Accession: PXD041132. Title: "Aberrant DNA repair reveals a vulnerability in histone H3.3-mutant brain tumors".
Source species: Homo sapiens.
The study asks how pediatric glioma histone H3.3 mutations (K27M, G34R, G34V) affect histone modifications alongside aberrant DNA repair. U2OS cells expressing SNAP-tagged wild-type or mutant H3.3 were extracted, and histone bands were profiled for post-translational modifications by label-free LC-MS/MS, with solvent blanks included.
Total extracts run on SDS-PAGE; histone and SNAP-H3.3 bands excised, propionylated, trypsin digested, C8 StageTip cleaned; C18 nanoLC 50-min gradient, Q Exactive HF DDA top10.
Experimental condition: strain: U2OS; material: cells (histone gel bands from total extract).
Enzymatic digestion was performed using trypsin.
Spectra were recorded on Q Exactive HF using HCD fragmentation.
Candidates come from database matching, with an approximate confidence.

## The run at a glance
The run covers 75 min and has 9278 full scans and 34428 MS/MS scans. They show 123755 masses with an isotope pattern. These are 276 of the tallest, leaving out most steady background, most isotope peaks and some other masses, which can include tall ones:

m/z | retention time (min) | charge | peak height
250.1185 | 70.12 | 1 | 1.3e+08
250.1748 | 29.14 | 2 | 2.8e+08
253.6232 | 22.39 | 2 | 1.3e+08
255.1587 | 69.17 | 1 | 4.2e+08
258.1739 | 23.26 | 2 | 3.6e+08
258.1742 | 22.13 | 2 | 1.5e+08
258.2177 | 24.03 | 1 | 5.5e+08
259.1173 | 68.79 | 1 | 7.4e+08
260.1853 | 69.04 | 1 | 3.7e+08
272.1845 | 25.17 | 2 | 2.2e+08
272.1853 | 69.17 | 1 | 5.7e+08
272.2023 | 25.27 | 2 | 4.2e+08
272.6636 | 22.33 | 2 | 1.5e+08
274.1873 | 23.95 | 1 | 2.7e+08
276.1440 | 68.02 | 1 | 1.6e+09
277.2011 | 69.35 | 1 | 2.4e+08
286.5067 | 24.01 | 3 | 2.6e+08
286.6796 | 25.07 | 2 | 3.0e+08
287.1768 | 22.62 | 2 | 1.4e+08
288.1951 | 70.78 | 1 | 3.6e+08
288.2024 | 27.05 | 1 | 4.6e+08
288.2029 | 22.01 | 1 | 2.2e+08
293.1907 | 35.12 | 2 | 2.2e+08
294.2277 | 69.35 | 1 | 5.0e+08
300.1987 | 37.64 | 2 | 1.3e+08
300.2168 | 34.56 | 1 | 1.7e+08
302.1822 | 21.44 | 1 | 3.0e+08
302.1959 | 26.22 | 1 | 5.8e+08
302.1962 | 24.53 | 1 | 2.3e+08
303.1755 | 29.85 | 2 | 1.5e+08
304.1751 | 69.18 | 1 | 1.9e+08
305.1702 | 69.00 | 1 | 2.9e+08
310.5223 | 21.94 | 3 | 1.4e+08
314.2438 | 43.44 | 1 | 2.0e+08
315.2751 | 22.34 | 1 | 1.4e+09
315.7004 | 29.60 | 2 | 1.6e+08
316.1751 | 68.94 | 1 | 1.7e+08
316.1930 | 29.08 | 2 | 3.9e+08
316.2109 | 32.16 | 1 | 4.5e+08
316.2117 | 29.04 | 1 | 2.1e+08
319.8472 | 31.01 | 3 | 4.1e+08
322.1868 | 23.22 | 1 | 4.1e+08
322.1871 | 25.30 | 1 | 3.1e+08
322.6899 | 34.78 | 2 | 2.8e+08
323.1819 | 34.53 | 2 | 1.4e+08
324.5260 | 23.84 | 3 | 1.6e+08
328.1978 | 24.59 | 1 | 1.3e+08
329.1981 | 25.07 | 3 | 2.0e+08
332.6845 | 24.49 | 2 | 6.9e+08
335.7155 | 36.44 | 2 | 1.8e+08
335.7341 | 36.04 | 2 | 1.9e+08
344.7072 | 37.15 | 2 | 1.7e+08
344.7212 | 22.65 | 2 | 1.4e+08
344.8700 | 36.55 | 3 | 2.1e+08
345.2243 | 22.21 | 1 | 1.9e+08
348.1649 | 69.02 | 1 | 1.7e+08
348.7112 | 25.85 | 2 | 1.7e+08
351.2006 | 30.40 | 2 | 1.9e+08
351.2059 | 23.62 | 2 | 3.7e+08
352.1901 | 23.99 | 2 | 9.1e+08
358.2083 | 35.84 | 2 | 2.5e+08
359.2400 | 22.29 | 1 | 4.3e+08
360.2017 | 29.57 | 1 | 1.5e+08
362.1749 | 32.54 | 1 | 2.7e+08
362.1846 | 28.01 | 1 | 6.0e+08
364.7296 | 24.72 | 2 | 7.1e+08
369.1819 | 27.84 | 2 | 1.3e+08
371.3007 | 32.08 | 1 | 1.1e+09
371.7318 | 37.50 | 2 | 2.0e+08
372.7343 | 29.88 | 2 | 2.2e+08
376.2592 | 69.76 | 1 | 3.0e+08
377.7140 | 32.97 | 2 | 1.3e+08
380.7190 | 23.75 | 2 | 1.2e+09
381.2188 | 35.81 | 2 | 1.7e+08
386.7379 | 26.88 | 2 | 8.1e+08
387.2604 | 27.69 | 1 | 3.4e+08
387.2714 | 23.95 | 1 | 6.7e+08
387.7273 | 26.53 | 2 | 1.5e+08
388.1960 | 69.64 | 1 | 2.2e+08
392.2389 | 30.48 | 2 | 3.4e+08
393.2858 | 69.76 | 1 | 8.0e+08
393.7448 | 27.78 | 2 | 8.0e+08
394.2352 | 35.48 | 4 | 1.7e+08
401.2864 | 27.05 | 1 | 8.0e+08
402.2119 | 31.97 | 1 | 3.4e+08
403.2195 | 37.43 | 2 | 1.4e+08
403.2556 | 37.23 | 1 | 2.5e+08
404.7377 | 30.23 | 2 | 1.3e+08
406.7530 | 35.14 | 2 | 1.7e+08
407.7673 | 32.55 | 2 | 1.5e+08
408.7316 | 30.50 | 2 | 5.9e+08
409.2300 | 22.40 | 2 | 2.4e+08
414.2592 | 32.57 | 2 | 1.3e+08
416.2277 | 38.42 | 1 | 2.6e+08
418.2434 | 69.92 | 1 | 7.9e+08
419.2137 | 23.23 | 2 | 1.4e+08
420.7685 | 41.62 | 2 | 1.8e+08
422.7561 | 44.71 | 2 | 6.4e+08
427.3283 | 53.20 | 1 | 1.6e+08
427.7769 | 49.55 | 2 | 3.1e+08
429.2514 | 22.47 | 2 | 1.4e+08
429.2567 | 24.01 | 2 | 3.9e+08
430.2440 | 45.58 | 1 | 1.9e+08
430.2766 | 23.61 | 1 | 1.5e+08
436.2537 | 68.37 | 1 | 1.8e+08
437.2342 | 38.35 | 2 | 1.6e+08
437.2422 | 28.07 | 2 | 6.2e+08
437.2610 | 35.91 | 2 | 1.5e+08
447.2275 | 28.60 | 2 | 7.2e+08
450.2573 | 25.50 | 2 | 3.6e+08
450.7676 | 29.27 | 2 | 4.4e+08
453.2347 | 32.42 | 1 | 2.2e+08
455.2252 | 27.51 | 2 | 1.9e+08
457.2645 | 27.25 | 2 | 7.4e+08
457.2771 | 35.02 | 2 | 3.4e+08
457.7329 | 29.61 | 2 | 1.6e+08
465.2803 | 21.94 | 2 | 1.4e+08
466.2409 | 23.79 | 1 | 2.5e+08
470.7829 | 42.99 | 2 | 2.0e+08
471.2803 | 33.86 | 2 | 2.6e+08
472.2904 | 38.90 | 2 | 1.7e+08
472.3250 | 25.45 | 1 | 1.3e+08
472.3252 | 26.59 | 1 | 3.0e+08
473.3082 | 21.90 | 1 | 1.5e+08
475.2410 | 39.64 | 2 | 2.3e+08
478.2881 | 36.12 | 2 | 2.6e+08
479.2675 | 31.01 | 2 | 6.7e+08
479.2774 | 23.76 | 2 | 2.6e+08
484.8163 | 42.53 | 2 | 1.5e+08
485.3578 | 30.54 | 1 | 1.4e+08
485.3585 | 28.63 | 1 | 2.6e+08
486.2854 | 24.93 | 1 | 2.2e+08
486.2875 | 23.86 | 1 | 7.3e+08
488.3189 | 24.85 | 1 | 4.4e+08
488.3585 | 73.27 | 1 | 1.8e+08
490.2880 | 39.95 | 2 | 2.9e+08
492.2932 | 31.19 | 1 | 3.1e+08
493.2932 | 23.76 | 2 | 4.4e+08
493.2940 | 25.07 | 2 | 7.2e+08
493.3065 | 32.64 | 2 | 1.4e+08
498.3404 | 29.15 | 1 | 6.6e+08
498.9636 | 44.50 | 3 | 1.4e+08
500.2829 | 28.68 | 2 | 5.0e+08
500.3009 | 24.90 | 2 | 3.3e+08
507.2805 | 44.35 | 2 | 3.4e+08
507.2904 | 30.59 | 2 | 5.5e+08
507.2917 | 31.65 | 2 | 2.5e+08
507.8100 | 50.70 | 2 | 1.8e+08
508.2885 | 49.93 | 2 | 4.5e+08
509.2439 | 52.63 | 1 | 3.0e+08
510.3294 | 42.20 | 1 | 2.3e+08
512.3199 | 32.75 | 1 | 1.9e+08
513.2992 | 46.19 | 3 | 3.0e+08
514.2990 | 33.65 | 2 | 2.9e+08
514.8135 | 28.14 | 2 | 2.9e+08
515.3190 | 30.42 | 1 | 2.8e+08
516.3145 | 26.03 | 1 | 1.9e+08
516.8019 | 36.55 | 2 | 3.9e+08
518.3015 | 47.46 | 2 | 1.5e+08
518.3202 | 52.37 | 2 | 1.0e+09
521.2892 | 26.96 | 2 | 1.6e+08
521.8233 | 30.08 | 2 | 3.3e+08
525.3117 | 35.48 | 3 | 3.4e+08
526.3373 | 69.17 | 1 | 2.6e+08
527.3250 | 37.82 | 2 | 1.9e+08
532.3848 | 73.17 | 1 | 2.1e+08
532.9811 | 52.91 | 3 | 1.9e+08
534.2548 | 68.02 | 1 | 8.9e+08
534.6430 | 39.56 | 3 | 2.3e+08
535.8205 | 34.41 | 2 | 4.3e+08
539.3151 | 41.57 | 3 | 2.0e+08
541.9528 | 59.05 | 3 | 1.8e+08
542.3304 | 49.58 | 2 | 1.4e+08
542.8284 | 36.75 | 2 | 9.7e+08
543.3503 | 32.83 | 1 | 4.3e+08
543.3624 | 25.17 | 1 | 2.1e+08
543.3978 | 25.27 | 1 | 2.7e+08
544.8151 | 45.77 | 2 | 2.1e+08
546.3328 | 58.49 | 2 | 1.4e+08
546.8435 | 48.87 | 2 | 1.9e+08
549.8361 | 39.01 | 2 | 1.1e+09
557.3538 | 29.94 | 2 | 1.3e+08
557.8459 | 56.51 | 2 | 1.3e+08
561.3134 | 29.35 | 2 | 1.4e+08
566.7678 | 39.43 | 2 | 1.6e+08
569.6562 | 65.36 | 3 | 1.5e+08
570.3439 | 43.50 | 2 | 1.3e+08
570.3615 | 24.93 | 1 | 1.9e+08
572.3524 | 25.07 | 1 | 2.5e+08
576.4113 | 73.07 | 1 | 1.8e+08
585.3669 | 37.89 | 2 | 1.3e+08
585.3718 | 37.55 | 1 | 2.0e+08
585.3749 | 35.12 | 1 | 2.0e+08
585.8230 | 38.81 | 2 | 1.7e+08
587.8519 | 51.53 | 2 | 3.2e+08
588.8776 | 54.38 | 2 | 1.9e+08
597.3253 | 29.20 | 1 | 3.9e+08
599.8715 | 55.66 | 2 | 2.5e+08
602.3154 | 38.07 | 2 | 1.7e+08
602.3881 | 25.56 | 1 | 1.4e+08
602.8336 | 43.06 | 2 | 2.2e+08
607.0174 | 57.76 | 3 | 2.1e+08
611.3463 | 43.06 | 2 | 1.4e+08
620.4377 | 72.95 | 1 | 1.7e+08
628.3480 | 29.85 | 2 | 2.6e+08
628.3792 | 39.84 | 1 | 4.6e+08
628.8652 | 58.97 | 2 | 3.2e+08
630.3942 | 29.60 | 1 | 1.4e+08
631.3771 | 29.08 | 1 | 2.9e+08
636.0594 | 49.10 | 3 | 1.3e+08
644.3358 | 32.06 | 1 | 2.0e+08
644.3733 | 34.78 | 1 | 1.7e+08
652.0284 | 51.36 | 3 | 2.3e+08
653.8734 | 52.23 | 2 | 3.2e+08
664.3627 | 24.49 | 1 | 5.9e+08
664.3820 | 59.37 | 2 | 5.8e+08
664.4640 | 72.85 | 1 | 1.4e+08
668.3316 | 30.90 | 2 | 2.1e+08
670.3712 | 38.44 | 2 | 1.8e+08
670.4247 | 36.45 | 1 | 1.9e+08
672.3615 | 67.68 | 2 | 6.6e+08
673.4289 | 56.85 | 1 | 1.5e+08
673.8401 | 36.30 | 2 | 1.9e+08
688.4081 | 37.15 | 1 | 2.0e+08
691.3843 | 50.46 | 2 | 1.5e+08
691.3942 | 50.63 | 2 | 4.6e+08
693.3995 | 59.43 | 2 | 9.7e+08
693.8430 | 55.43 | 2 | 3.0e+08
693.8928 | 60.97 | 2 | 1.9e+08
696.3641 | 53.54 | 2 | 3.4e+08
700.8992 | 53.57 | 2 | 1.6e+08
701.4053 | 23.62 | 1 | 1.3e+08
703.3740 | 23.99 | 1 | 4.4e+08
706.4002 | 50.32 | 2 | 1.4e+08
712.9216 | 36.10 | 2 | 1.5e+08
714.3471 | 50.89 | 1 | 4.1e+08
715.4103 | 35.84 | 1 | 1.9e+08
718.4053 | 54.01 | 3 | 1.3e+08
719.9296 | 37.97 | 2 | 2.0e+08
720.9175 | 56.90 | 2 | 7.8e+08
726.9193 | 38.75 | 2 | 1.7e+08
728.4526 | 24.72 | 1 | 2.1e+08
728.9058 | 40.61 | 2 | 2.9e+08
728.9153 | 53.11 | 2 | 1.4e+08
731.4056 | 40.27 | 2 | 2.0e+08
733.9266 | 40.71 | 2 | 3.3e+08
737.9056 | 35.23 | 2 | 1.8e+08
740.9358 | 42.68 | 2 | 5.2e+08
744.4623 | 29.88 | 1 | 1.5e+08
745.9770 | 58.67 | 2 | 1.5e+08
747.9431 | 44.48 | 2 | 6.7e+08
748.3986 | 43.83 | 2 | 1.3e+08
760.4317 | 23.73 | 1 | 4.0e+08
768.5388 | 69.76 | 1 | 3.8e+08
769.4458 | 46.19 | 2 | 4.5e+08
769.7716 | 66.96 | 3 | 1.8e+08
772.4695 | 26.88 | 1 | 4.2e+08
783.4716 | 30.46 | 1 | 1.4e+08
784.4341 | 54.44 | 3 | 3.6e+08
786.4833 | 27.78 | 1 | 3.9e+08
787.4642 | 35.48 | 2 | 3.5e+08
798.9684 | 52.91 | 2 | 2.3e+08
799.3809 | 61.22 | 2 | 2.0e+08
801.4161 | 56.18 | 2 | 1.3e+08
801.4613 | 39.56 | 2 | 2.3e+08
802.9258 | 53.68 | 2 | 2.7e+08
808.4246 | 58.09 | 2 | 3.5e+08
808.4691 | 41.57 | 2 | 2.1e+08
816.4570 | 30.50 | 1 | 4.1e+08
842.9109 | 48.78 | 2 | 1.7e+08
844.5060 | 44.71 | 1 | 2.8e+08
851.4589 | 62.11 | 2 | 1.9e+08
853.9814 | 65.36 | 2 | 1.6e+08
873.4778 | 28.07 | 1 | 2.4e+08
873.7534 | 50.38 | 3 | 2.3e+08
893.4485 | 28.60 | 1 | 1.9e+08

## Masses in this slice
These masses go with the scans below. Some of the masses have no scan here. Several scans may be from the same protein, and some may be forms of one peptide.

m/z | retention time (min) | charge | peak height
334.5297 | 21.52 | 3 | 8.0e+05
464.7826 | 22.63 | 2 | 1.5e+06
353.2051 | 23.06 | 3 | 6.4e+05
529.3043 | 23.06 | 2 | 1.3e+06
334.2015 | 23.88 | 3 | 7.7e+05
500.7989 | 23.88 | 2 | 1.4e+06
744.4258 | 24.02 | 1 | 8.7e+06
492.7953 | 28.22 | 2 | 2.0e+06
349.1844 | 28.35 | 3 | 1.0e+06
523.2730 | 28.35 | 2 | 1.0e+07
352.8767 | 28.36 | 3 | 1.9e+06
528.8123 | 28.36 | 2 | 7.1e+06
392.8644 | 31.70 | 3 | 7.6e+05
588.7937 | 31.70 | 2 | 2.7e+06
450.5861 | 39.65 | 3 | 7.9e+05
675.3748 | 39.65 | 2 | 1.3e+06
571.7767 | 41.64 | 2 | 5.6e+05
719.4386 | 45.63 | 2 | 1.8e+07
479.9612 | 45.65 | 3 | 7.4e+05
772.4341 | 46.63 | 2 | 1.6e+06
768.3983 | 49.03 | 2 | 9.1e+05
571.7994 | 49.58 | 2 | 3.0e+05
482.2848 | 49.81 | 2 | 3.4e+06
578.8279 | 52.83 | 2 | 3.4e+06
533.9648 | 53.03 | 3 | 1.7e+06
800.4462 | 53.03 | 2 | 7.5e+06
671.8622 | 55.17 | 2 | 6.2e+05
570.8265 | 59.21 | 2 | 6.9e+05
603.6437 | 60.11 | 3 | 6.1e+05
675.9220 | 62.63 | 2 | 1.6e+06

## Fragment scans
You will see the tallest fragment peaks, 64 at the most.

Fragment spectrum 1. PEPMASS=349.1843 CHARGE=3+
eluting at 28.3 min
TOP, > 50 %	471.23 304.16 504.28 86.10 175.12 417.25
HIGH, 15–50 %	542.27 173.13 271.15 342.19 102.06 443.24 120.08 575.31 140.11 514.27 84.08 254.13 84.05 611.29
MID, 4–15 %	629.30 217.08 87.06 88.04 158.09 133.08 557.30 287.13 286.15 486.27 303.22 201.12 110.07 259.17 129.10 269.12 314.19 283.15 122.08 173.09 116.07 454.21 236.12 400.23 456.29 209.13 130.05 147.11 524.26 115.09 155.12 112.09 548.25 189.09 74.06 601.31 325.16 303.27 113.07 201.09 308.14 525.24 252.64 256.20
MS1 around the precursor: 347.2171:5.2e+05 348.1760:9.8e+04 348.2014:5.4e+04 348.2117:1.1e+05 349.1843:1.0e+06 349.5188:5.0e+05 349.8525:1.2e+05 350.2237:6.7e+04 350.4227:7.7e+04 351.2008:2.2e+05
Identified fragments: [(471.23, "b4"), (304.16, "y2"), (504.28, "y4"), (86.10, "imm L/I"), (175.12, "y1"), (417.25, "y3"), (542.27, "b5"), (173.13, "int SL-CO"), (271.15, "b2"), (342.19, "b3"), (102.06, "imm E"), (443.24, "a4"), (575.31, "y5"), (514.27, "a5"), (254.13, "b2-NH3"), (84.05, "imm E-H2O"), (611.29, "b6-H2O"), (629.30, "b6"), (87.06, "a1"), (158.09, "y1-NH3"), (557.30, "y5-H2O"), (287.13, "y2-NH3"), (286.15, "y2-H2O"), (486.27, "y4-H2O"), (201.12, "int SL"), (314.19, "a3"), (173.09, "int AE-CO"), (454.21, "b4-NH3"), (236.12, "b4^2"), (209.13, "y3^2"), (524.26, "b5-H2O"), (112.09, "imm R-NH3"), (601.31, "a6"), (325.16, "b3-NH3"), (201.09, "int AE"), (525.24, "b5-NH3"), (252.64, "y4^2")]
Top hit: NRAEASLER
Assignment confidence: near certain
Protein: SUMO-activating enzyme subunit 1 (SAE1, Q9UBE0)

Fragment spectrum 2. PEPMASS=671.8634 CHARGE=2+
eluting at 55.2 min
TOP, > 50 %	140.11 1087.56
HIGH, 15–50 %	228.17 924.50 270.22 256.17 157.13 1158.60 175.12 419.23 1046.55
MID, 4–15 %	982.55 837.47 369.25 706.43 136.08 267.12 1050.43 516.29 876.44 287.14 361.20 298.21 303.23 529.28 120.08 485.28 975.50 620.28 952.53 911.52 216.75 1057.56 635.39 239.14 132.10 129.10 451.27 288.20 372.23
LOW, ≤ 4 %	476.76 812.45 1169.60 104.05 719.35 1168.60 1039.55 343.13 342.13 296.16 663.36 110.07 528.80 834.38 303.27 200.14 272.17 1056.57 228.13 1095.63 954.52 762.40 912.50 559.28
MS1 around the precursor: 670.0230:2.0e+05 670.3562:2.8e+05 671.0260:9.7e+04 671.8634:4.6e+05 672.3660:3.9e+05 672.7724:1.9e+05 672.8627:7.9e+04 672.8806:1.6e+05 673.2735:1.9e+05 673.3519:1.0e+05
Identified fragments: [(1087.56, "y8"), (228.17, "a2"), (924.50, "y7"), (256.17, "b2"), (157.13, "a1"), (1158.60, "y9"), (175.12, "y1"), (419.23, "b3"), (837.47, "y6"), (706.43, "y5"), (136.08, "imm Y"), (620.28, "b5-NH3"), (635.39, "y4"), (239.14, "b2-NH3"), (451.27, "y3"), (288.20, "y2"), (1169.60, "b9 13C"), (104.05, "imm M"), (1168.60, "b9")]
Top hit: K[+56.0262]AYSMAK[+56.0262]YLR
Assignment confidence: very likely
Protein: Profilin-2 (PFN2, P35080)

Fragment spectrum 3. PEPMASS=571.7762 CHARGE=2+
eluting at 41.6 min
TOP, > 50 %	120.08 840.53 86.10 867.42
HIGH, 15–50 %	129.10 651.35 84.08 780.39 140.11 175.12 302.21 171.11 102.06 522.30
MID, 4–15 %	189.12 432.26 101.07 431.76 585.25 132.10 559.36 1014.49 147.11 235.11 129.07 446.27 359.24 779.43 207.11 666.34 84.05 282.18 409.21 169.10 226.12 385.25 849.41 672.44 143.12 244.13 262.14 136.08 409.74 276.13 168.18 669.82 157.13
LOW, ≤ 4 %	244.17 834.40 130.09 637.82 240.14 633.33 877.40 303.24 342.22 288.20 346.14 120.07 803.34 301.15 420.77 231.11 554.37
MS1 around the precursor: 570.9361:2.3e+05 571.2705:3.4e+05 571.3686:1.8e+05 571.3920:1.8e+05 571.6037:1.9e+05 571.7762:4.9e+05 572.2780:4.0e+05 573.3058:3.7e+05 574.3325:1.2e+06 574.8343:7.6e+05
Identified fragments: [(120.08, "imm F"), (867.42, "y6"), (651.35, "y4"), (780.39, "y5"), (175.12, "y1"), (102.06, "imm E"), (522.30, "y3"), (101.07, "a2"), (1014.49, "y7"), (129.07, "b2"), (359.24, "y2"), (84.05, "imm E-H2O"), (849.41, "y6-H2O"), (136.08, "imm Y"), (276.13, "b3"), (633.33, "y4-H2O"), (342.22, "y2-NH3")]
Top hit: GAFSEEYK[+56.0262]R
Assignment confidence: very likely
Protein: 2',3'-cyclic-nucleotide 3'-phosphodiesterase (CNP, P09543)

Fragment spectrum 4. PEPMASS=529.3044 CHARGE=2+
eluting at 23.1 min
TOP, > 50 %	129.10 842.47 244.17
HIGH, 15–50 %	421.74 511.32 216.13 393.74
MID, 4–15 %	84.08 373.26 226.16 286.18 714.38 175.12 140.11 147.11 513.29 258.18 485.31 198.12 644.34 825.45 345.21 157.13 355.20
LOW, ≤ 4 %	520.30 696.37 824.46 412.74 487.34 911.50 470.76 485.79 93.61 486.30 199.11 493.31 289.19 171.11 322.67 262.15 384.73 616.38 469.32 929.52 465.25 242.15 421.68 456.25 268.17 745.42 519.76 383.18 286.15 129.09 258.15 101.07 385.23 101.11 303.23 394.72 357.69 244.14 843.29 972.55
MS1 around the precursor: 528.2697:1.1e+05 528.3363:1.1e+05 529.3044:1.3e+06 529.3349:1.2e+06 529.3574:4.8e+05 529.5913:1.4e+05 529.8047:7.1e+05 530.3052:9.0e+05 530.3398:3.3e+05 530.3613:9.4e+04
Identified fragments: [(129.10, "y1-H2O"), (842.47, "y6"), (421.74, "y6^2"), (216.13, "b2"), (84.08, "imm K-NH3"), (147.11, "y1"), (198.12, "b2-H2O"), (825.45, "y6-NH3"), (355.20, "int KPE"), (520.30, "precursor-H2O^2"), (696.37, "int PERK[+56.0262]E"), (824.46, "y6-H2O"), (412.74, "y6-H2O^2"), (911.50, "b7"), (485.79, "y7^2"), (199.11, "b2-NH3"), (616.38, "y4"), (456.25, "b7^2"), (745.42, "y5"), (101.11, "imm K")]
Top hit: SKPERK[+56.0262]EK
Assignment confidence: very likely
Protein: Nuclear ubiquitous casein and cyclin-dependent kinase substrate 1 (NUCKS1, Q9H1E3)

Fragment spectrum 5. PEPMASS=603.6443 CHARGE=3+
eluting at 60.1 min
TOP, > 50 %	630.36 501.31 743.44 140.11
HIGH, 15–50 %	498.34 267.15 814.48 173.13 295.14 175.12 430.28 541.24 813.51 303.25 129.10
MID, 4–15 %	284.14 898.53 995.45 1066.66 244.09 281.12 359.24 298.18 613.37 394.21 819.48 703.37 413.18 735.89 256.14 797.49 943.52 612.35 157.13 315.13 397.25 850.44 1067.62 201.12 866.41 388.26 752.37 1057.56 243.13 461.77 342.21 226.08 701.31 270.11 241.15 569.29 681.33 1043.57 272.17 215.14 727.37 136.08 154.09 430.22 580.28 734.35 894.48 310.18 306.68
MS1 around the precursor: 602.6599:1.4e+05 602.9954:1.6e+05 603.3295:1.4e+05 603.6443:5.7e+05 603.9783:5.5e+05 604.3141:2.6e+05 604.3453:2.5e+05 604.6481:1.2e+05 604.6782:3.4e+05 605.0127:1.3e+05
Identified fragments: [(630.36, "y5"), (501.31, "y4"), (743.44, "y6"), (267.15, "a2"), (814.48, "y7"), (295.14, "b2"), (175.12, "y1"), (430.28, "y3"), (995.45, "b9"), (244.09, "int NE"), (359.24, "y2"), (394.21, "b3"), (943.52, "y8"), (612.35, "y5-H2O"), (315.13, "int ANE"), (866.41, "b8"), (752.37, "b7"), (1057.56, "y9"), (243.13, "int LE"), (342.21, "y2-NH3"), (226.08, "int NE-H2O"), (681.33, "b6"), (215.14, "int LE-CO"), (580.28, "b5"), (734.35, "b7-H2O"), (306.68, "y5-H2O^2")]
Top hit: FFVADTANEALEAAK[+56.0262]R
Assignment confidence: very likely
Protein: Succinate--CoA ligase [GDP-forming] subunit beta, mitochondrial (SUCLG2, Q96I99)

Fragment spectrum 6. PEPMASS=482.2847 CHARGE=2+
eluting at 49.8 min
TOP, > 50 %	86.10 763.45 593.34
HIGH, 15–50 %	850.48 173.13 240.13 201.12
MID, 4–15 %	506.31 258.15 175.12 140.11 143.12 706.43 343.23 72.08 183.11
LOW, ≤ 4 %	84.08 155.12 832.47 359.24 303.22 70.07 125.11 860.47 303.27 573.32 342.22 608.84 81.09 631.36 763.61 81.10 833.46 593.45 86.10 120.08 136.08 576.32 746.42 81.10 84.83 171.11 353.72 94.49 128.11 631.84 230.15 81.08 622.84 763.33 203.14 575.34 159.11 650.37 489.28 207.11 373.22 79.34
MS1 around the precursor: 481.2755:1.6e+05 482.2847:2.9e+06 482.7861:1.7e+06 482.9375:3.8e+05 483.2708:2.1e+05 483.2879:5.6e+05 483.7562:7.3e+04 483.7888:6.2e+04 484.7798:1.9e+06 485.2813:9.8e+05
Identified fragments: [(86.10, "imm L/I"), (763.45, "y6"), (593.34, "y4"), (850.48, "y7"), (173.13, "a2"), (240.13, "b3-H2O"), (201.12, "b2"), (506.31, "y3"), (258.15, "b3"), (175.12, "y1"), (143.12, "int GL-CO"), (706.43, "y5"), (183.11, "b2-H2O"), (832.47, "y7-H2O"), (359.24, "y2"), (342.22, "y2-NH3"), (833.46, "y7-NH3"), (120.08, "imm F"), (576.32, "y4-NH3"), (746.42, "y6-NH3"), (171.11, "int GL"), (353.72, "y5^2"), (230.15, "a3"), (575.34, "y4-H2O"), (489.28, "y3-NH3"), (373.22, "y6-H2O^2")]
Top hit: LSGLSFK[+56.0262]R
Assignment confidence: very likely
Protein: MARCKS-related protein (MARCKSL1, P49006)

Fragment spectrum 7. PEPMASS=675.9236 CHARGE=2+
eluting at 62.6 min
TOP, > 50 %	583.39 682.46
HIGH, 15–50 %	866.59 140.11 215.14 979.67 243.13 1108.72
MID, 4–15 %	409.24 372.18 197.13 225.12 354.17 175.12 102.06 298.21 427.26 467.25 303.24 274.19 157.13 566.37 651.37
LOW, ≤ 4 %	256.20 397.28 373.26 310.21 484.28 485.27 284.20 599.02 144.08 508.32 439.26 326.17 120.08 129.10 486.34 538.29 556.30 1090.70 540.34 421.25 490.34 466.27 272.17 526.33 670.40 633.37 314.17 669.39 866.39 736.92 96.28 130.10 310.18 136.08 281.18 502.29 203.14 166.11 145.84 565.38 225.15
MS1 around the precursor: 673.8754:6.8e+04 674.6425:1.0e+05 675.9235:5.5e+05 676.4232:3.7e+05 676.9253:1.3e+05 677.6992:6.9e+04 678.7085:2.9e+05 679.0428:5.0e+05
Identified fragments: [(583.39, "y5"), (682.46, "y6"), (866.59, "y7"), (215.14, "a2"), (979.67, "y8"), (243.13, "b2"), (1108.72, "y9"), (409.24, "int ELK[+56.0262]-H2O"), (372.18, "b3"), (197.13, "int VP"), (225.12, "b2-H2O"), (354.17, "b3-H2O"), (175.12, "y1"), (102.06, "a1"), (298.21, "int LK[+56.0262]"), (427.26, "int ELK[+56.0262]"), (467.25, "b4-H2O"), (274.19, "y2"), (566.37, "y5-NH3"), (651.37, "b5-H2O"), (256.20, "int K[+56.0262]V-CO"), (397.28, "int LK[+56.0262]V"), (373.26, "y3"), (310.21, "int VPL"), (485.27, "b4"), (284.20, "int K[+56.0262]V"), (486.34, "y4"), (1090.70, "y9-H2O"), (540.34, "int LELK[+56.0262]"), (490.34, "y8^2"), (526.33, "int ELK[+56.0262]V"), (669.39, "b5")]
Top hit: ELELK[+56.0262]VPLVVR
Assignment confidence: very likely
Protein: Succinate--CoA ligase [GDP-forming] subunit beta, mitochondrial (SUCLG2, Q96I99)

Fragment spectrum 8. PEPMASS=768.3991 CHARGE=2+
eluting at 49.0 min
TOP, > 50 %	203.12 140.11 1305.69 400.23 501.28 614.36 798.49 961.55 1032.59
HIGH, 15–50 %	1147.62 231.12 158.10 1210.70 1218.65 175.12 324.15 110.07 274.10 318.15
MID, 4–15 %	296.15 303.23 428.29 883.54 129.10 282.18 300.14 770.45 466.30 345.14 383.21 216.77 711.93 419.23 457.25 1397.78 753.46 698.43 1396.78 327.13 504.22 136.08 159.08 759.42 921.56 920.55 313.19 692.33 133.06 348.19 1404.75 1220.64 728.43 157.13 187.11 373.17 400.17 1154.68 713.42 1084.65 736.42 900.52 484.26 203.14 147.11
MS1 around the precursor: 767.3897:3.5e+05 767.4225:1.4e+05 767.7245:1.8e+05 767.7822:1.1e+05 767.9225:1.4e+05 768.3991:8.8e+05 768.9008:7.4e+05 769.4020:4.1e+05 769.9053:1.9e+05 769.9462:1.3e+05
Identified fragments: [(203.12, "a2"), (1305.69, "y12"), (400.23, "y4"), (501.28, "y5"), (614.36, "y6"), (798.49, "y7"), (961.55, "y8"), (1032.59, "y9"), (1147.62, "y10"), (231.12, "b2"), (1218.65, "y11"), (175.12, "y1"), (274.10, "int SAD"), (318.15, "b3"), (300.14, "b3-H2O"), (345.14, "int SADA"), (383.21, "y4-NH3"), (419.23, "int AYK[+56.0262]"), (504.22, "b5"), (136.08, "imm Y"), (159.08, "int SA"), (348.19, "int YK[+56.0262]"), (1404.75, "y13"), (187.11, "int VS"), (373.17, "int VSAD"), (484.26, "y5-NH3")]
Top hit: MVSADAYK[+56.0262]ITPGAR
Assignment confidence: very likely
Protein: 2',3'-cyclic-nucleotide 3'-phosphodiesterase (CNP, P09543)

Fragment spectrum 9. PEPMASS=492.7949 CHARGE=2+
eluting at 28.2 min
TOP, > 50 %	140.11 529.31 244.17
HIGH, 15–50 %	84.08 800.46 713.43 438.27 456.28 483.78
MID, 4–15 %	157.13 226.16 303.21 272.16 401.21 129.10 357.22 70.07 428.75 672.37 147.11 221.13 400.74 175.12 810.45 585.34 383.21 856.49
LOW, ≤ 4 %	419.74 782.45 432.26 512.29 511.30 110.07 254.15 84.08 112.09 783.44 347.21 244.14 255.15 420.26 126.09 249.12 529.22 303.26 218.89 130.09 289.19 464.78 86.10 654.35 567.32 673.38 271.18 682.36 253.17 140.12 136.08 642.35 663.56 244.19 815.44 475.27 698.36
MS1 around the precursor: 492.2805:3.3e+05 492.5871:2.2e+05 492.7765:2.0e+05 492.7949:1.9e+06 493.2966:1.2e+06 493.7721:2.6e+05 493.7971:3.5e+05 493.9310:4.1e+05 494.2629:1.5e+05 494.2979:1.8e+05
Identified fragments: [(529.31, "y4"), (244.17, "a2"), (84.08, "imm K-NH3"), (800.46, "y6"), (713.43, "y5"), (438.27, "b3-H2O"), (456.28, "b3"), (157.13, "a1"), (303.21, "y2"), (272.16, "b2"), (129.10, "y1-H2O"), (357.22, "y5^2"), (70.07, "imm P"), (147.11, "y1"), (400.74, "y6^2"), (383.21, "int PER"), (419.74, "b6^2"), (782.45, "y6-H2O"), (432.26, "y3"), (512.29, "y4-NH3"), (511.30, "y4-H2O"), (254.15, "b2-H2O"), (112.09, "imm R-NH3"), (783.44, "y6-NH3"), (130.09, "y1-NH3"), (567.32, "int K[+56.0262]PER")]
Top hit: K[+56.0262]SK[+56.0262]PERK
Assignment confidence: likely
Other candidates: [+56.0262]-KSK[+56.0262]PERK, long shot
The fragments leave the site open.
Protein: Nuclear ubiquitous casein and cyclin-dependent kinase substrate 1 (NUCKS1, Q9H1E3)

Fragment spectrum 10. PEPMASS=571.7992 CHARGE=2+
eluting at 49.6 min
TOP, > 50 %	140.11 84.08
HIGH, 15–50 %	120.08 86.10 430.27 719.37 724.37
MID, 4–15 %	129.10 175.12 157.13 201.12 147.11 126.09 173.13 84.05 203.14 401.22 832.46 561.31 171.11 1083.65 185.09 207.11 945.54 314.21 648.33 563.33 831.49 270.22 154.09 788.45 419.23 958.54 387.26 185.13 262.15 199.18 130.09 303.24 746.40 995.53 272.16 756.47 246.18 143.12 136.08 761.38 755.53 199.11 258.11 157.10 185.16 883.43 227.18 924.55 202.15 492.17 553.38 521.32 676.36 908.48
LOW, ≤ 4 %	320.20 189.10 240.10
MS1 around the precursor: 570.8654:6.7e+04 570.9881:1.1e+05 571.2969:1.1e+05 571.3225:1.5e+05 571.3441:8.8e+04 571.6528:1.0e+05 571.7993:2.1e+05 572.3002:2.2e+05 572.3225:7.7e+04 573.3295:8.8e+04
Identified fragments: [(84.08, "imm K-NH3"), (120.08, "imm F"), (430.27, "y4"), (724.37, "y6"), (129.10, "y1-H2O"), (147.11, "y1"), (401.22, "b3-H2O"), (561.31, "y5"), (207.11, "a2"), (419.23, "b3"), (130.09, "y1-NH3"), (995.53, "y8"), (246.18, "y2"), (136.08, "imm Y"), (908.48, "y7")]
Top hit: FSK[+56.0262]YMPSVK
Assignment confidence: very likely
Protein: ATP-dependent RNA helicase DDX39A (DDX39A, O00148)

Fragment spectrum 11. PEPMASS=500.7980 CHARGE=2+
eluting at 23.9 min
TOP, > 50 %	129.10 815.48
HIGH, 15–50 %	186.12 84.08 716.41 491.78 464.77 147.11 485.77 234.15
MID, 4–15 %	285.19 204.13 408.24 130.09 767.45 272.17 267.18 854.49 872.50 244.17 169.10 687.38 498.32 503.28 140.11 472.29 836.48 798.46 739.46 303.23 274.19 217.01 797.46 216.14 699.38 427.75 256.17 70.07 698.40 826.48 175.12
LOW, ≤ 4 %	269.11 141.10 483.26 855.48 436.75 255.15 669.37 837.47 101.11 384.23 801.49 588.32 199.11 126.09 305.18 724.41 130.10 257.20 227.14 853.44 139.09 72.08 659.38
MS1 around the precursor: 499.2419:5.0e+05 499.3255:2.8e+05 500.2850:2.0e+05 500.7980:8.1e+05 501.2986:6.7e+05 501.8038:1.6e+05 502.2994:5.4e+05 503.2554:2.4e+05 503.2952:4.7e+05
Identified fragments: [(129.10, "y1-H2O"), (815.48, "y8"), (186.12, "b2"), (84.08, "imm K-NH3"), (716.41, "y7"), (147.11, "y1"), (234.15, "y2"), (285.19, "b3"), (408.24, "y8^2"), (130.09, "y1-NH3"), (767.45, "b8"), (267.18, "b3-H2O"), (854.49, "b9"), (169.10, "b2-NH3"), (498.32, "b5"), (503.28, "y5"), (472.29, "y9^2"), (836.48, "b9-H2O"), (739.46, "a8"), (797.46, "y8-H2O"), (216.14, "y2-H2O"), (699.38, "y7-NH3"), (427.75, "b9^2"), (70.07, "imm P"), (698.40, "y7-H2O"), (101.11, "imm K"), (384.23, "b8^2"), (199.11, "int PT"), (305.18, "y3"), (257.20, "a3"), (72.08, "imm V"), (659.38, "y6")]
Top hit: GKVGRPTASK
Assignment confidence: near certain
Protein: Nuclear ubiquitous casein and cyclin-dependent kinase substrate 1 (NUCKS1, Q9H1E3)

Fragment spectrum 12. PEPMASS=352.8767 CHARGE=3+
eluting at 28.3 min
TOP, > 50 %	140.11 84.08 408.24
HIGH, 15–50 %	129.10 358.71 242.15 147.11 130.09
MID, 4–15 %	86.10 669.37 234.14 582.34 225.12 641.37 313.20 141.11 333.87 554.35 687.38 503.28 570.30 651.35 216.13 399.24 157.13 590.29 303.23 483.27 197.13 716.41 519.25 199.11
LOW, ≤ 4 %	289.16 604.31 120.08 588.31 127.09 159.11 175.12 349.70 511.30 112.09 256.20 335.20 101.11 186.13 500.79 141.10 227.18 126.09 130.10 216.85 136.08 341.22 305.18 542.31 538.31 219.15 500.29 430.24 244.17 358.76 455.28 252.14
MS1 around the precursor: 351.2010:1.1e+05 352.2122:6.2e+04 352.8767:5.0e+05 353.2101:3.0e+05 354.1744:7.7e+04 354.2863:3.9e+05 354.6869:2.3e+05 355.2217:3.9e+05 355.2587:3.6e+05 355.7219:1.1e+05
Against scan 11, this peptide measures about 56.03 Da heavier. Recurring here: that scan's y1, y2, y3, y5, y7 and y8^2. Moved by the same mass: that scan's b2 to 242.15, b3 to 341.22, b5 to 554.35.
Identified fragments: [(84.08, "imm K-NH3"), (408.24, "y8^2"), (129.10, "y1-H2O"), (358.71, "y7^2"), (242.15, "b2"), (147.11, "y1"), (130.09, "y1-NH3"), (234.14, "y2"), (225.12, "b2-NH3"), (641.37, "y6-H2O"), (313.20, "int VGR"), (333.87, "y9^3"), (554.35, "b5"), (503.28, "y5"), (216.13, "y2-H2O"), (399.24, "y8-H2O^2"), (716.41, "y7"), (349.70, "y7-H2O^2"), (112.09, "imm R-NH3"), (101.11, "imm K"), (341.22, "b3"), (305.18, "y3"), (252.14, "y5^2")]
Top hit: GK[+56.0262]VGRPTASK
Assignment confidence: very likely
Protein: Nuclear ubiquitous casein and cyclin-dependent kinase substrate 1 (NUCKS1, Q9H1E3)

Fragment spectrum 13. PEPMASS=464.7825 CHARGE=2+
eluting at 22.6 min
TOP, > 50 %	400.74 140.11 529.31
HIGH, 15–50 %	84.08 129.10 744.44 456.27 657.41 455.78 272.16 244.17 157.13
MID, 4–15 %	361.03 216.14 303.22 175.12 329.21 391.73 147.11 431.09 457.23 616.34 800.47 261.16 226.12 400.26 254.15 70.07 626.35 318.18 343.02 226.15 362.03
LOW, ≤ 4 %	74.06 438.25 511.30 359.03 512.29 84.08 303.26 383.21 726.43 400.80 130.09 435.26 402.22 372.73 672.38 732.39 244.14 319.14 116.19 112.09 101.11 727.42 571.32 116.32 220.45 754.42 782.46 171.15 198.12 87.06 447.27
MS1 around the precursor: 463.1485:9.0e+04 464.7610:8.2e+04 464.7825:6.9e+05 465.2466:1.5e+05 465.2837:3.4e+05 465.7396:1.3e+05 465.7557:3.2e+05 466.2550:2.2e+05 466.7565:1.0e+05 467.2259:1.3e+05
Identified fragments: -
Top hit: not identified

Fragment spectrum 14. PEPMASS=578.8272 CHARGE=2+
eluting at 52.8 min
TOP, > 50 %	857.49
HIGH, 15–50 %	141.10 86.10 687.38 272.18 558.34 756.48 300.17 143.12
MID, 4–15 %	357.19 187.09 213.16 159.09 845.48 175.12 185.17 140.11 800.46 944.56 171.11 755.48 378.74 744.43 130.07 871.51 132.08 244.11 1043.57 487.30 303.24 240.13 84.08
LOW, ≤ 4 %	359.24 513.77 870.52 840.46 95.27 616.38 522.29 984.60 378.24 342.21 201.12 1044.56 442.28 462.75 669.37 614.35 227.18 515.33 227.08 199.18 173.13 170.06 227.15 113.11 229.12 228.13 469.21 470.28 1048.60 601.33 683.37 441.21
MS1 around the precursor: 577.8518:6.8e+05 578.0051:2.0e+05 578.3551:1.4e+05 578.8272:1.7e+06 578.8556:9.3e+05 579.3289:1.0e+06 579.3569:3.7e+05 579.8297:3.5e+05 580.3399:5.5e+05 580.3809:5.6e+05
Identified fragments: [(857.49, "y7"), (86.10, "imm L/I"), (687.38, "y5"), (272.18, "a2"), (558.34, "y4"), (300.17, "b2"), (143.12, "int GL-CO"), (357.19, "b3"), (159.09, "imm W"), (175.12, "y1"), (800.46, "y6"), (171.11, "int GL"), (244.11, "int WG"), (1043.57, "y8"), (487.30, "y3"), (359.24, "y2"), (513.77, "y8-NH3^2"), (840.46, "y7-NH3"), (522.29, "y8^2"), (342.21, "y2-NH3"), (442.28, "a4"), (669.37, "y5-H2O"), (470.28, "b4")]
Top hit: LWGLEAQK[+56.0262]R
Assignment confidence: very likely
Protein: SUMO-activating enzyme subunit 1 (SAE1, Q9UBE0)

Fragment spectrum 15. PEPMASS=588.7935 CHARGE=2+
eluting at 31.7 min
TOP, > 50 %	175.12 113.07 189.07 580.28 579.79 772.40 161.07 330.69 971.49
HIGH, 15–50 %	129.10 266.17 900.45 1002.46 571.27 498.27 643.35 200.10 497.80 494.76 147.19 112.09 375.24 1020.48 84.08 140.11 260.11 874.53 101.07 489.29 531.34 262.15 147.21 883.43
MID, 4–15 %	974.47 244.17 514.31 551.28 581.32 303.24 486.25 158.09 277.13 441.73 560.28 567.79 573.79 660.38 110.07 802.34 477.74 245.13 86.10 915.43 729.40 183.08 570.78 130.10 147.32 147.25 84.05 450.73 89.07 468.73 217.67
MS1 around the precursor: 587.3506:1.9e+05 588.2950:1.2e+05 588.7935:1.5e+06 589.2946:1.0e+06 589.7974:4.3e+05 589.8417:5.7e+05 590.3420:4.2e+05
Identified fragments: [(175.12, "y1"), (189.07, "b2"), (580.28, "precursor-NH3^2"), (579.79, "precursor-H2O^2"), (772.40, "y6-NH3"), (161.07, "a2"), (330.69, "y5^2"), (971.49, "y8-NH3"), (900.45, "y7-NH3"), (1002.46, "b9"), (643.35, "y5-NH3"), (200.10, "int AQ"), (494.76, "y8^2"), (112.09, "imm R-NH3"), (375.24, "y3"), (260.11, "b3"), (101.07, "imm Q"), (531.34, "y4"), (262.15, "y2"), (514.31, "y4-NH3"), (551.28, "y9-H2O^2"), (486.25, "y8-NH3^2"), (158.09, "y1-NH3"), (560.28, "y9^2"), (660.38, "y5"), (802.34, "b7"), (245.13, "y2-NH3"), (86.10, "imm L/I"), (915.43, "b8"), (84.05, "imm E-H2O"), (450.73, "y7-NH3^2")]
Top hit: GMAQEERLSR
Assignment confidence: near certain
Protein: ATP-dependent RNA helicase DDX39A (DDX39A, O00148)

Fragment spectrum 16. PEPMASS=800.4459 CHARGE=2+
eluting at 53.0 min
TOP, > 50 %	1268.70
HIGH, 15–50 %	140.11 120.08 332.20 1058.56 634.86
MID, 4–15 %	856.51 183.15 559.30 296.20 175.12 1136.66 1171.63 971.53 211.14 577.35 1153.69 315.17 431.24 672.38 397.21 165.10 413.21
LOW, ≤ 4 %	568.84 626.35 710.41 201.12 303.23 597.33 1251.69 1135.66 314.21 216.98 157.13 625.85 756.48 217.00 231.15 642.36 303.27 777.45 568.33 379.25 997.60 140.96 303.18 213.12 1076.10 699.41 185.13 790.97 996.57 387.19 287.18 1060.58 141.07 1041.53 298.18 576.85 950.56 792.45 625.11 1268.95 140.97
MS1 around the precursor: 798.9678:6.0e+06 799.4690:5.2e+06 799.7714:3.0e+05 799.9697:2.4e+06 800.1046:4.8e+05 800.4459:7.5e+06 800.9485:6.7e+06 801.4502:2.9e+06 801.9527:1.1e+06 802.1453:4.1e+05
Identified fragments: [(1268.70, "y10"), (120.08, "imm F"), (332.20, "b2"), (1058.56, "y8"), (634.86, "y10^2"), (856.51, "y6"), (183.15, "int PL-CO"), (559.30, "y4"), (175.12, "y1"), (1171.63, "y9"), (971.53, "y7"), (211.14, "int PL"), (315.17, "b2-NH3"), (431.24, "y3"), (672.38, "y5"), (413.21, "int PLSD"), (626.35, "y10-NH3^2"), (710.41, "int PLSDK[+56.0262]I"), (201.12, "int LS"), (597.33, "int PLSDK[+56.0262]"), (625.85, "y10-H2O^2"), (303.18, "y2"), (387.19, "int SDK[+56.0262]"), (1041.53, "y8-NH3"), (298.18, "int PLS")]
Top hit: FK[+56.0262]PLSDK[+56.0262]IQQQR
Assignment confidence: very likely
Protein: Replication factor C subunit 4 (RFC4, P35249)

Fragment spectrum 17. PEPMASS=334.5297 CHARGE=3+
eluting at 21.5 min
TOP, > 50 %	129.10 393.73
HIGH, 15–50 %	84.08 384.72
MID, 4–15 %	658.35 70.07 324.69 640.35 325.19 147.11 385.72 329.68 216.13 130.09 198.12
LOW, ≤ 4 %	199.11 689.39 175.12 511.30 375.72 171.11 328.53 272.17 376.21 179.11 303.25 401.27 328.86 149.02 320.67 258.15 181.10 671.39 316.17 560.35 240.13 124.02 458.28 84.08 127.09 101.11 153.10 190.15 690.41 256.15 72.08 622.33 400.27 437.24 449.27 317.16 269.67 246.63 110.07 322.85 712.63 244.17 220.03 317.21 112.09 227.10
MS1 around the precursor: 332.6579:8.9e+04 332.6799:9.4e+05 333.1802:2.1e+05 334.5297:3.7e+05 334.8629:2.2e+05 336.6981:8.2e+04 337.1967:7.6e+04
Identified fragments: -
Top hit: unassigned

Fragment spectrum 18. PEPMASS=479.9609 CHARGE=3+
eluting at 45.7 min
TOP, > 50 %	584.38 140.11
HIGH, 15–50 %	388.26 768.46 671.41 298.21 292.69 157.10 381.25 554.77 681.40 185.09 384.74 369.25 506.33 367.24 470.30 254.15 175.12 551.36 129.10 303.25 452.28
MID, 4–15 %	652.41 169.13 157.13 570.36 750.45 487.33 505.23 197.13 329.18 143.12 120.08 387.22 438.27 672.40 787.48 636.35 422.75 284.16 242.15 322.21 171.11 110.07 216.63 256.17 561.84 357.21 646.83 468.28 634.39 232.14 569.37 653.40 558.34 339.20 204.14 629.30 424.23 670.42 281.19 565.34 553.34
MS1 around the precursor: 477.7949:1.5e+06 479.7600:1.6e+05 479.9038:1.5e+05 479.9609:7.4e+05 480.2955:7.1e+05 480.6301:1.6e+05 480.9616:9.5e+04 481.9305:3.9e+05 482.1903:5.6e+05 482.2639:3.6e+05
Identified fragments: [(584.38, "y5"), (388.26, "y3"), (768.46, "y7"), (671.41, "y6"), (298.21, "b2"), (292.69, "y5^2"), (157.10, "int PS-CO"), (381.25, "int PVK[+56.0262]"), (185.09, "int PS"), (384.74, "y7^2"), (369.25, "b3"), (470.30, "b4"), (551.36, "b5-H2O"), (129.10, "y1-H2O"), (452.28, "b4-H2O"), (652.41, "b6-H2O"), (169.13, "int PV-CO"), (487.33, "y4"), (197.13, "int PV"), (438.27, "int PVK[+56.0262]G"), (284.16, "int SPV"), (242.15, "int K[+56.0262]G"), (256.17, "int K[+56.0262]A"), (357.21, "y10^3"), (468.28, "int SPVK[+56.0262]"), (569.37, "b5"), (653.40, "y6-H2O"), (204.14, "y2"), (670.42, "b6"), (281.19, "b2-NH3"), (565.34, "int PSPVK[+56.0262]")]
Top hit: LK[+56.0262]ATVTPSPVK[+56.0262]GK
Assignment confidence: very likely
Protein: Nuclear ubiquitous casein and cyclin-dependent kinase substrate 1 (NUCKS1, Q9H1E3)

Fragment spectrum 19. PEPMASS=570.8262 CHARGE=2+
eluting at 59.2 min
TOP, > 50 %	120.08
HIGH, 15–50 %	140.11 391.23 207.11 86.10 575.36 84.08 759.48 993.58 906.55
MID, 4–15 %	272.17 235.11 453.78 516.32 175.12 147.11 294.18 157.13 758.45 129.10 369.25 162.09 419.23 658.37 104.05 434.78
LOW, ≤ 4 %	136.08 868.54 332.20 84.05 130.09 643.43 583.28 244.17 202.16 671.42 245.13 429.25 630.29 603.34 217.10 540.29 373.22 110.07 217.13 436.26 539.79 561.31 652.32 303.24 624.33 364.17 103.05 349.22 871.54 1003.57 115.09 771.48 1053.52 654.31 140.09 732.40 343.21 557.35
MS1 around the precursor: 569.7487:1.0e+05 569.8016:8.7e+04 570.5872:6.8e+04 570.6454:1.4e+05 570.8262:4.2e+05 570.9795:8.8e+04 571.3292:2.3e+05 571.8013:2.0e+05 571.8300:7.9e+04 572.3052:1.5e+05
Identified fragments: [(120.08, "imm F"), (391.23, "y3"), (207.11, "a2"), (575.36, "y4"), (84.08, "imm K-NH3"), (759.48, "y5"), (993.58, "y7"), (906.55, "y6"), (235.11, "b2"), (453.78, "y6^2"), (516.32, "int FK[+56.0262]K[+56.0262]"), (147.11, "y1"), (294.18, "y2"), (129.10, "y1-H2O"), (369.25, "int K[+56.0262]K[+56.0262]"), (419.23, "int SFK[+56.0262]"), (332.20, "int FK[+56.0262]"), (130.09, "y1-NH3"), (245.13, "int PF"), (429.25, "int K[+56.0262]PF"), (217.10, "b2-H2O"), (373.22, "y3-H2O"), (217.13, "int PF-CO"), (364.17, "b3-H2O"), (557.35, "y4-H2O")]
Top hit: FSFK[+56.0262]K[+56.0262]PFK
Assignment confidence: very likely
Protein: MARCKS-related protein (MARCKSL1, P49006)

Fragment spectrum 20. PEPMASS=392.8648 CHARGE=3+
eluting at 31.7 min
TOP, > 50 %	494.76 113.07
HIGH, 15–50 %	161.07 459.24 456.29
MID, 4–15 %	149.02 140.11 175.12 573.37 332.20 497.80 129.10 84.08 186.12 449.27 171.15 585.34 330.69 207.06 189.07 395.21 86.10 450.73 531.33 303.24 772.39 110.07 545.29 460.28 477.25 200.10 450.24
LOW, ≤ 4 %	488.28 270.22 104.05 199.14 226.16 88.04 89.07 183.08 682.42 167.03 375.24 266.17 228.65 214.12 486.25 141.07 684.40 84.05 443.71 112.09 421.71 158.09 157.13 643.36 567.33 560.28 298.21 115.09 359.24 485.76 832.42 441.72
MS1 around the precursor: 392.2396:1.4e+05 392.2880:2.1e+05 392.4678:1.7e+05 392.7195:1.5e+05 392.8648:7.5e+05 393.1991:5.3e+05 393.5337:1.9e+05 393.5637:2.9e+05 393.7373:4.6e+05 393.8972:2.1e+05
Same neutral mass as scan 15, in a different charge state and at about the same time. Shared peaks include scan 15's b2, y1, y3, y5^2, y8^2 and y9^2.
Identified fragments: [(494.76, "y8^2"), (161.07, "a2"), (459.24, "y7^2"), (175.12, "y1"), (330.69, "y5^2"), (189.07, "b2"), (395.21, "y6^2"), (86.10, "imm L/I"), (450.73, "y7-NH3^2"), (772.39, "y6-NH3"), (200.10, "int AQ"), (450.24, "y7-H2O^2"), (104.05, "imm M"), (375.24, "y3"), (266.17, "y4^2"), (486.25, "y8-NH3^2"), (84.05, "imm E-H2O"), (112.09, "imm R-NH3"), (158.09, "y1-NH3"), (643.36, "y5-NH3"), (560.28, "y9^2"), (485.76, "y8-H2O^2")]
Top hit: GMAQEERLSR
Assignment confidence: near certain
Protein: ATP-dependent RNA helicase DDX39A (DDX39A, O00148)

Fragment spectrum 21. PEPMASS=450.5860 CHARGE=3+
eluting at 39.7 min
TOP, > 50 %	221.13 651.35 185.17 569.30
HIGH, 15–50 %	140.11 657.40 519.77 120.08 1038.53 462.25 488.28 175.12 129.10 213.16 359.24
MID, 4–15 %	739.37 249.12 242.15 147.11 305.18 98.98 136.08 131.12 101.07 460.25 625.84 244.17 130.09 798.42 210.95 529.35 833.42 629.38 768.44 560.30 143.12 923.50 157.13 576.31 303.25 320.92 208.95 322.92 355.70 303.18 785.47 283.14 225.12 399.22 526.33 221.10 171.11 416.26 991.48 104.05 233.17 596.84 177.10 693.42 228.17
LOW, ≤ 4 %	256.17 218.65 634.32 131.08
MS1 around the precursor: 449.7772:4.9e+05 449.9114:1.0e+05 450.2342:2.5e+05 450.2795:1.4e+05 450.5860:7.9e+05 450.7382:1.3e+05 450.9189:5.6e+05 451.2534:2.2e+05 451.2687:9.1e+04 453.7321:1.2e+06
Identified fragments: [(185.17, "a2"), (569.30, "y9^2"), (519.77, "y8^2"), (1038.53, "y8"), (462.25, "y7^2"), (129.10, "y1-H2O"), (213.16, "b2"), (739.37, "y6"), (147.11, "y1"), (305.18, "y3"), (136.08, "imm Y"), (625.84, "y10^2"), (130.09, "y1-NH3"), (560.30, "y9-H2O^2"), (923.50, "y7"), (576.31, "y5"), (399.22, "int VDK[+56.0262]")]
Top hit: VIVDK[+56.0262]YRDGTK
Assignment confidence: very likely
Protein: 2',3'-cyclic-nucleotide 3'-phosphodiesterase (CNP, P09543)

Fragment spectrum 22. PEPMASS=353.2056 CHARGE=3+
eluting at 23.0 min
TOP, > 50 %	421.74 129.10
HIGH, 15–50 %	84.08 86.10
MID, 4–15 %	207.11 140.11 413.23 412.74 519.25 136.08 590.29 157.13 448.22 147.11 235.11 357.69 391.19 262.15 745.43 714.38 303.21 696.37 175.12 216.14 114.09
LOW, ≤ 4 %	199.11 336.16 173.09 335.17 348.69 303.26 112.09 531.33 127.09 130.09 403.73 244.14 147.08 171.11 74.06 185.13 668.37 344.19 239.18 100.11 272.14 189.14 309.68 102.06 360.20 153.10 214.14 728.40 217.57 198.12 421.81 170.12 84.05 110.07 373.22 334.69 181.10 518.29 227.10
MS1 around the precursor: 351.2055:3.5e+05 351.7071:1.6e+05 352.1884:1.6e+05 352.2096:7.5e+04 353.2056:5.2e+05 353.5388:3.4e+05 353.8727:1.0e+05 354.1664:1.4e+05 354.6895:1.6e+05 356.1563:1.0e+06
Identified fragments: -
Top hit: unidentified

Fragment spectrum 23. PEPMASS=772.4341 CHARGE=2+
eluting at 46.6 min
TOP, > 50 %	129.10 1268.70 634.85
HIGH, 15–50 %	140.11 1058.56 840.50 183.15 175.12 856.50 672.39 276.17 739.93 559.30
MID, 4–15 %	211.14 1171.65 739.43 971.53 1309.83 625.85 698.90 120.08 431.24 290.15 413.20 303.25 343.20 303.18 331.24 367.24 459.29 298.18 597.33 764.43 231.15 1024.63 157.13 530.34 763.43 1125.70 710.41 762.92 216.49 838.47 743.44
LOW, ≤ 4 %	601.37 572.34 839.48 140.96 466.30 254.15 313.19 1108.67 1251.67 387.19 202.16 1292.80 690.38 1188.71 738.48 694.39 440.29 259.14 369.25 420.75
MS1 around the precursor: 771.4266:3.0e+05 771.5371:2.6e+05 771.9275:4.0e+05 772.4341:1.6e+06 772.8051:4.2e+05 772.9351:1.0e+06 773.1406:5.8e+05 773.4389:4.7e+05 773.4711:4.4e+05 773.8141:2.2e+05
Against scan 16, this peptide measures about 56.02 Da lighter. Recurring here: scan 16's y4, y5, y6, y7, y8, y9, y10 and y10^2. Shifted by that mass: that scan's b2 to 276.17.
Identified fragments: [(1268.70, "y10"), (634.85, "y10^2"), (1058.56, "y8"), (183.15, "int PL-CO"), (175.12, "y1"), (856.50, "y6"), (672.39, "y5"), (276.17, "b2"), (559.30, "y4"), (211.14, "int PL"), (1171.65, "y9"), (971.53, "y7"), (625.85, "y10-H2O^2"), (698.90, "y11^2"), (120.08, "imm F"), (431.24, "y3"), (413.20, "int PLSD"), (303.18, "y2"), (298.18, "int PLS"), (597.33, "int PLSDK[+56.0262]"), (763.43, "precursor-H2O^2"), (710.41, "int PLSDK[+56.0262]I"), (839.48, "y6-NH3"), (1251.67, "y10-NH3"), (387.19, "int SDK[+56.0262]"), (690.38, "y11-NH3^2"), (259.14, "b2-NH3")]
Top hit: FKPLSDK[+56.0262]IQQQR
Assignment confidence: very likely
Protein: Replication factor C subunit 4 (RFC4, P35249)

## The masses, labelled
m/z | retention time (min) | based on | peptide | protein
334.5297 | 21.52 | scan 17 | not assigned | -
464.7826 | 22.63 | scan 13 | not assigned | -
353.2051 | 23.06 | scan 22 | not assigned | -
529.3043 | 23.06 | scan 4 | SKPERK[+56.0262]EK | NUCKS1
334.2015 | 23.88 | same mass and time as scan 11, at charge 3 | GKVGRPTASK | NUCKS1
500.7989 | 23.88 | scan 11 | GKVGRPTASK | NUCKS1
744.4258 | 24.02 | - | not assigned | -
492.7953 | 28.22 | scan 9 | K[+56.0262]SK[+56.0262]PERK (site uncertain) | NUCKS1
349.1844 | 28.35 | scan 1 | NRAEASLER | SAE1
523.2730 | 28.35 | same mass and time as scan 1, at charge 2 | NRAEASLER | SAE1
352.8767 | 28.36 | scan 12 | GK[+56.0262]VGRPTASK | NUCKS1
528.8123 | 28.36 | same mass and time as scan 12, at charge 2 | GK[+56.0262]VGRPTASK | NUCKS1
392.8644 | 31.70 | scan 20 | GMAQEERLSR | DDX39A
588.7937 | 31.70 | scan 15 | GMAQEERLSR | DDX39A
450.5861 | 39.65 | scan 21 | VIVDK[+56.0262]YRDGTK | CNP
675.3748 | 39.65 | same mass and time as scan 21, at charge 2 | VIVDK[+56.0262]YRDGTK | CNP
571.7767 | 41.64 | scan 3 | GAFSEEYK[+56.0262]R | CNP
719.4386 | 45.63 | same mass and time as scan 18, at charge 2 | LK[+56.0262]ATVTPSPVK[+56.0262]GK | NUCKS1
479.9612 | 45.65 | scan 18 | LK[+56.0262]ATVTPSPVK[+56.0262]GK | NUCKS1
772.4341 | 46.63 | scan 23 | FKPLSDK[+56.0262]IQQQR | RFC4
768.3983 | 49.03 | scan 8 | MVSADAYK[+56.0262]ITPGAR | CNP
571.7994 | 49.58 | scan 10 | FSK[+56.0262]YMPSVK | DDX39A
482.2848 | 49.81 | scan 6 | LSGLSFK[+56.0262]R | MARCKSL1
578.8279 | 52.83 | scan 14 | LWGLEAQK[+56.0262]R | SAE1
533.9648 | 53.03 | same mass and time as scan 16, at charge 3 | FK[+56.0262]PLSDK[+56.0262]IQQQR | RFC4
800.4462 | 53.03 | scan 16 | FK[+56.0262]PLSDK[+56.0262]IQQQR | RFC4
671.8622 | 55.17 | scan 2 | K[+56.0262]AYSMAK[+56.0262]YLR | PFN2
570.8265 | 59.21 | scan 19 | FSFK[+56.0262]K[+56.0262]PFK | MARCKSL1
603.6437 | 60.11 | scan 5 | FFVADTANEALEAAK[+56.0262]R | SUCLG2
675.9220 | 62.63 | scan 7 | ELELK[+56.0262]VPLVVR | SUCLG2

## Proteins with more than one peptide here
- Scans 1 and 14: 2 peptides of SUMO-activating enzyme subunit 1 (SAE1, Q9UBE0). These scans cover residues 25-33 and 90-98 of its 346 residues.
- Scans 3, 8 and 21: 3 peptides of 2',3'-cyclic-nucleotide 3'-phosphodiesterase (CNP, P09543). These scans cover residues 69-102 of its 421 residues.
- Scans 4, 9, 11, 12 and 18: 4 peptides of Nuclear ubiquitous casein and cyclin-dependent kinase substrate 1 (NUCKS1, Q9H1E3). These scans cover residues 159-167 and 174-196 of its 243 residues.
- Scans 5 and 7: 2 peptides of Succinate--CoA ligase [GDP-forming] subunit beta, mitochondrial (SUCLG2, Q96I99). These scans cover residues 59-74 and 382-392 of its 432 residues.
- Scans 6 and 19: 2 peptides of MARCKS-related protein (MARCKSL1, P49006). These scans cover residues 92-107 of its 195 residues.
- Scans 10, 15 and 20: 2 peptides of ATP-dependent RNA helicase DDX39A (DDX39A, O00148). These scans cover residues 135-143 and 319-328 of its 427 residues.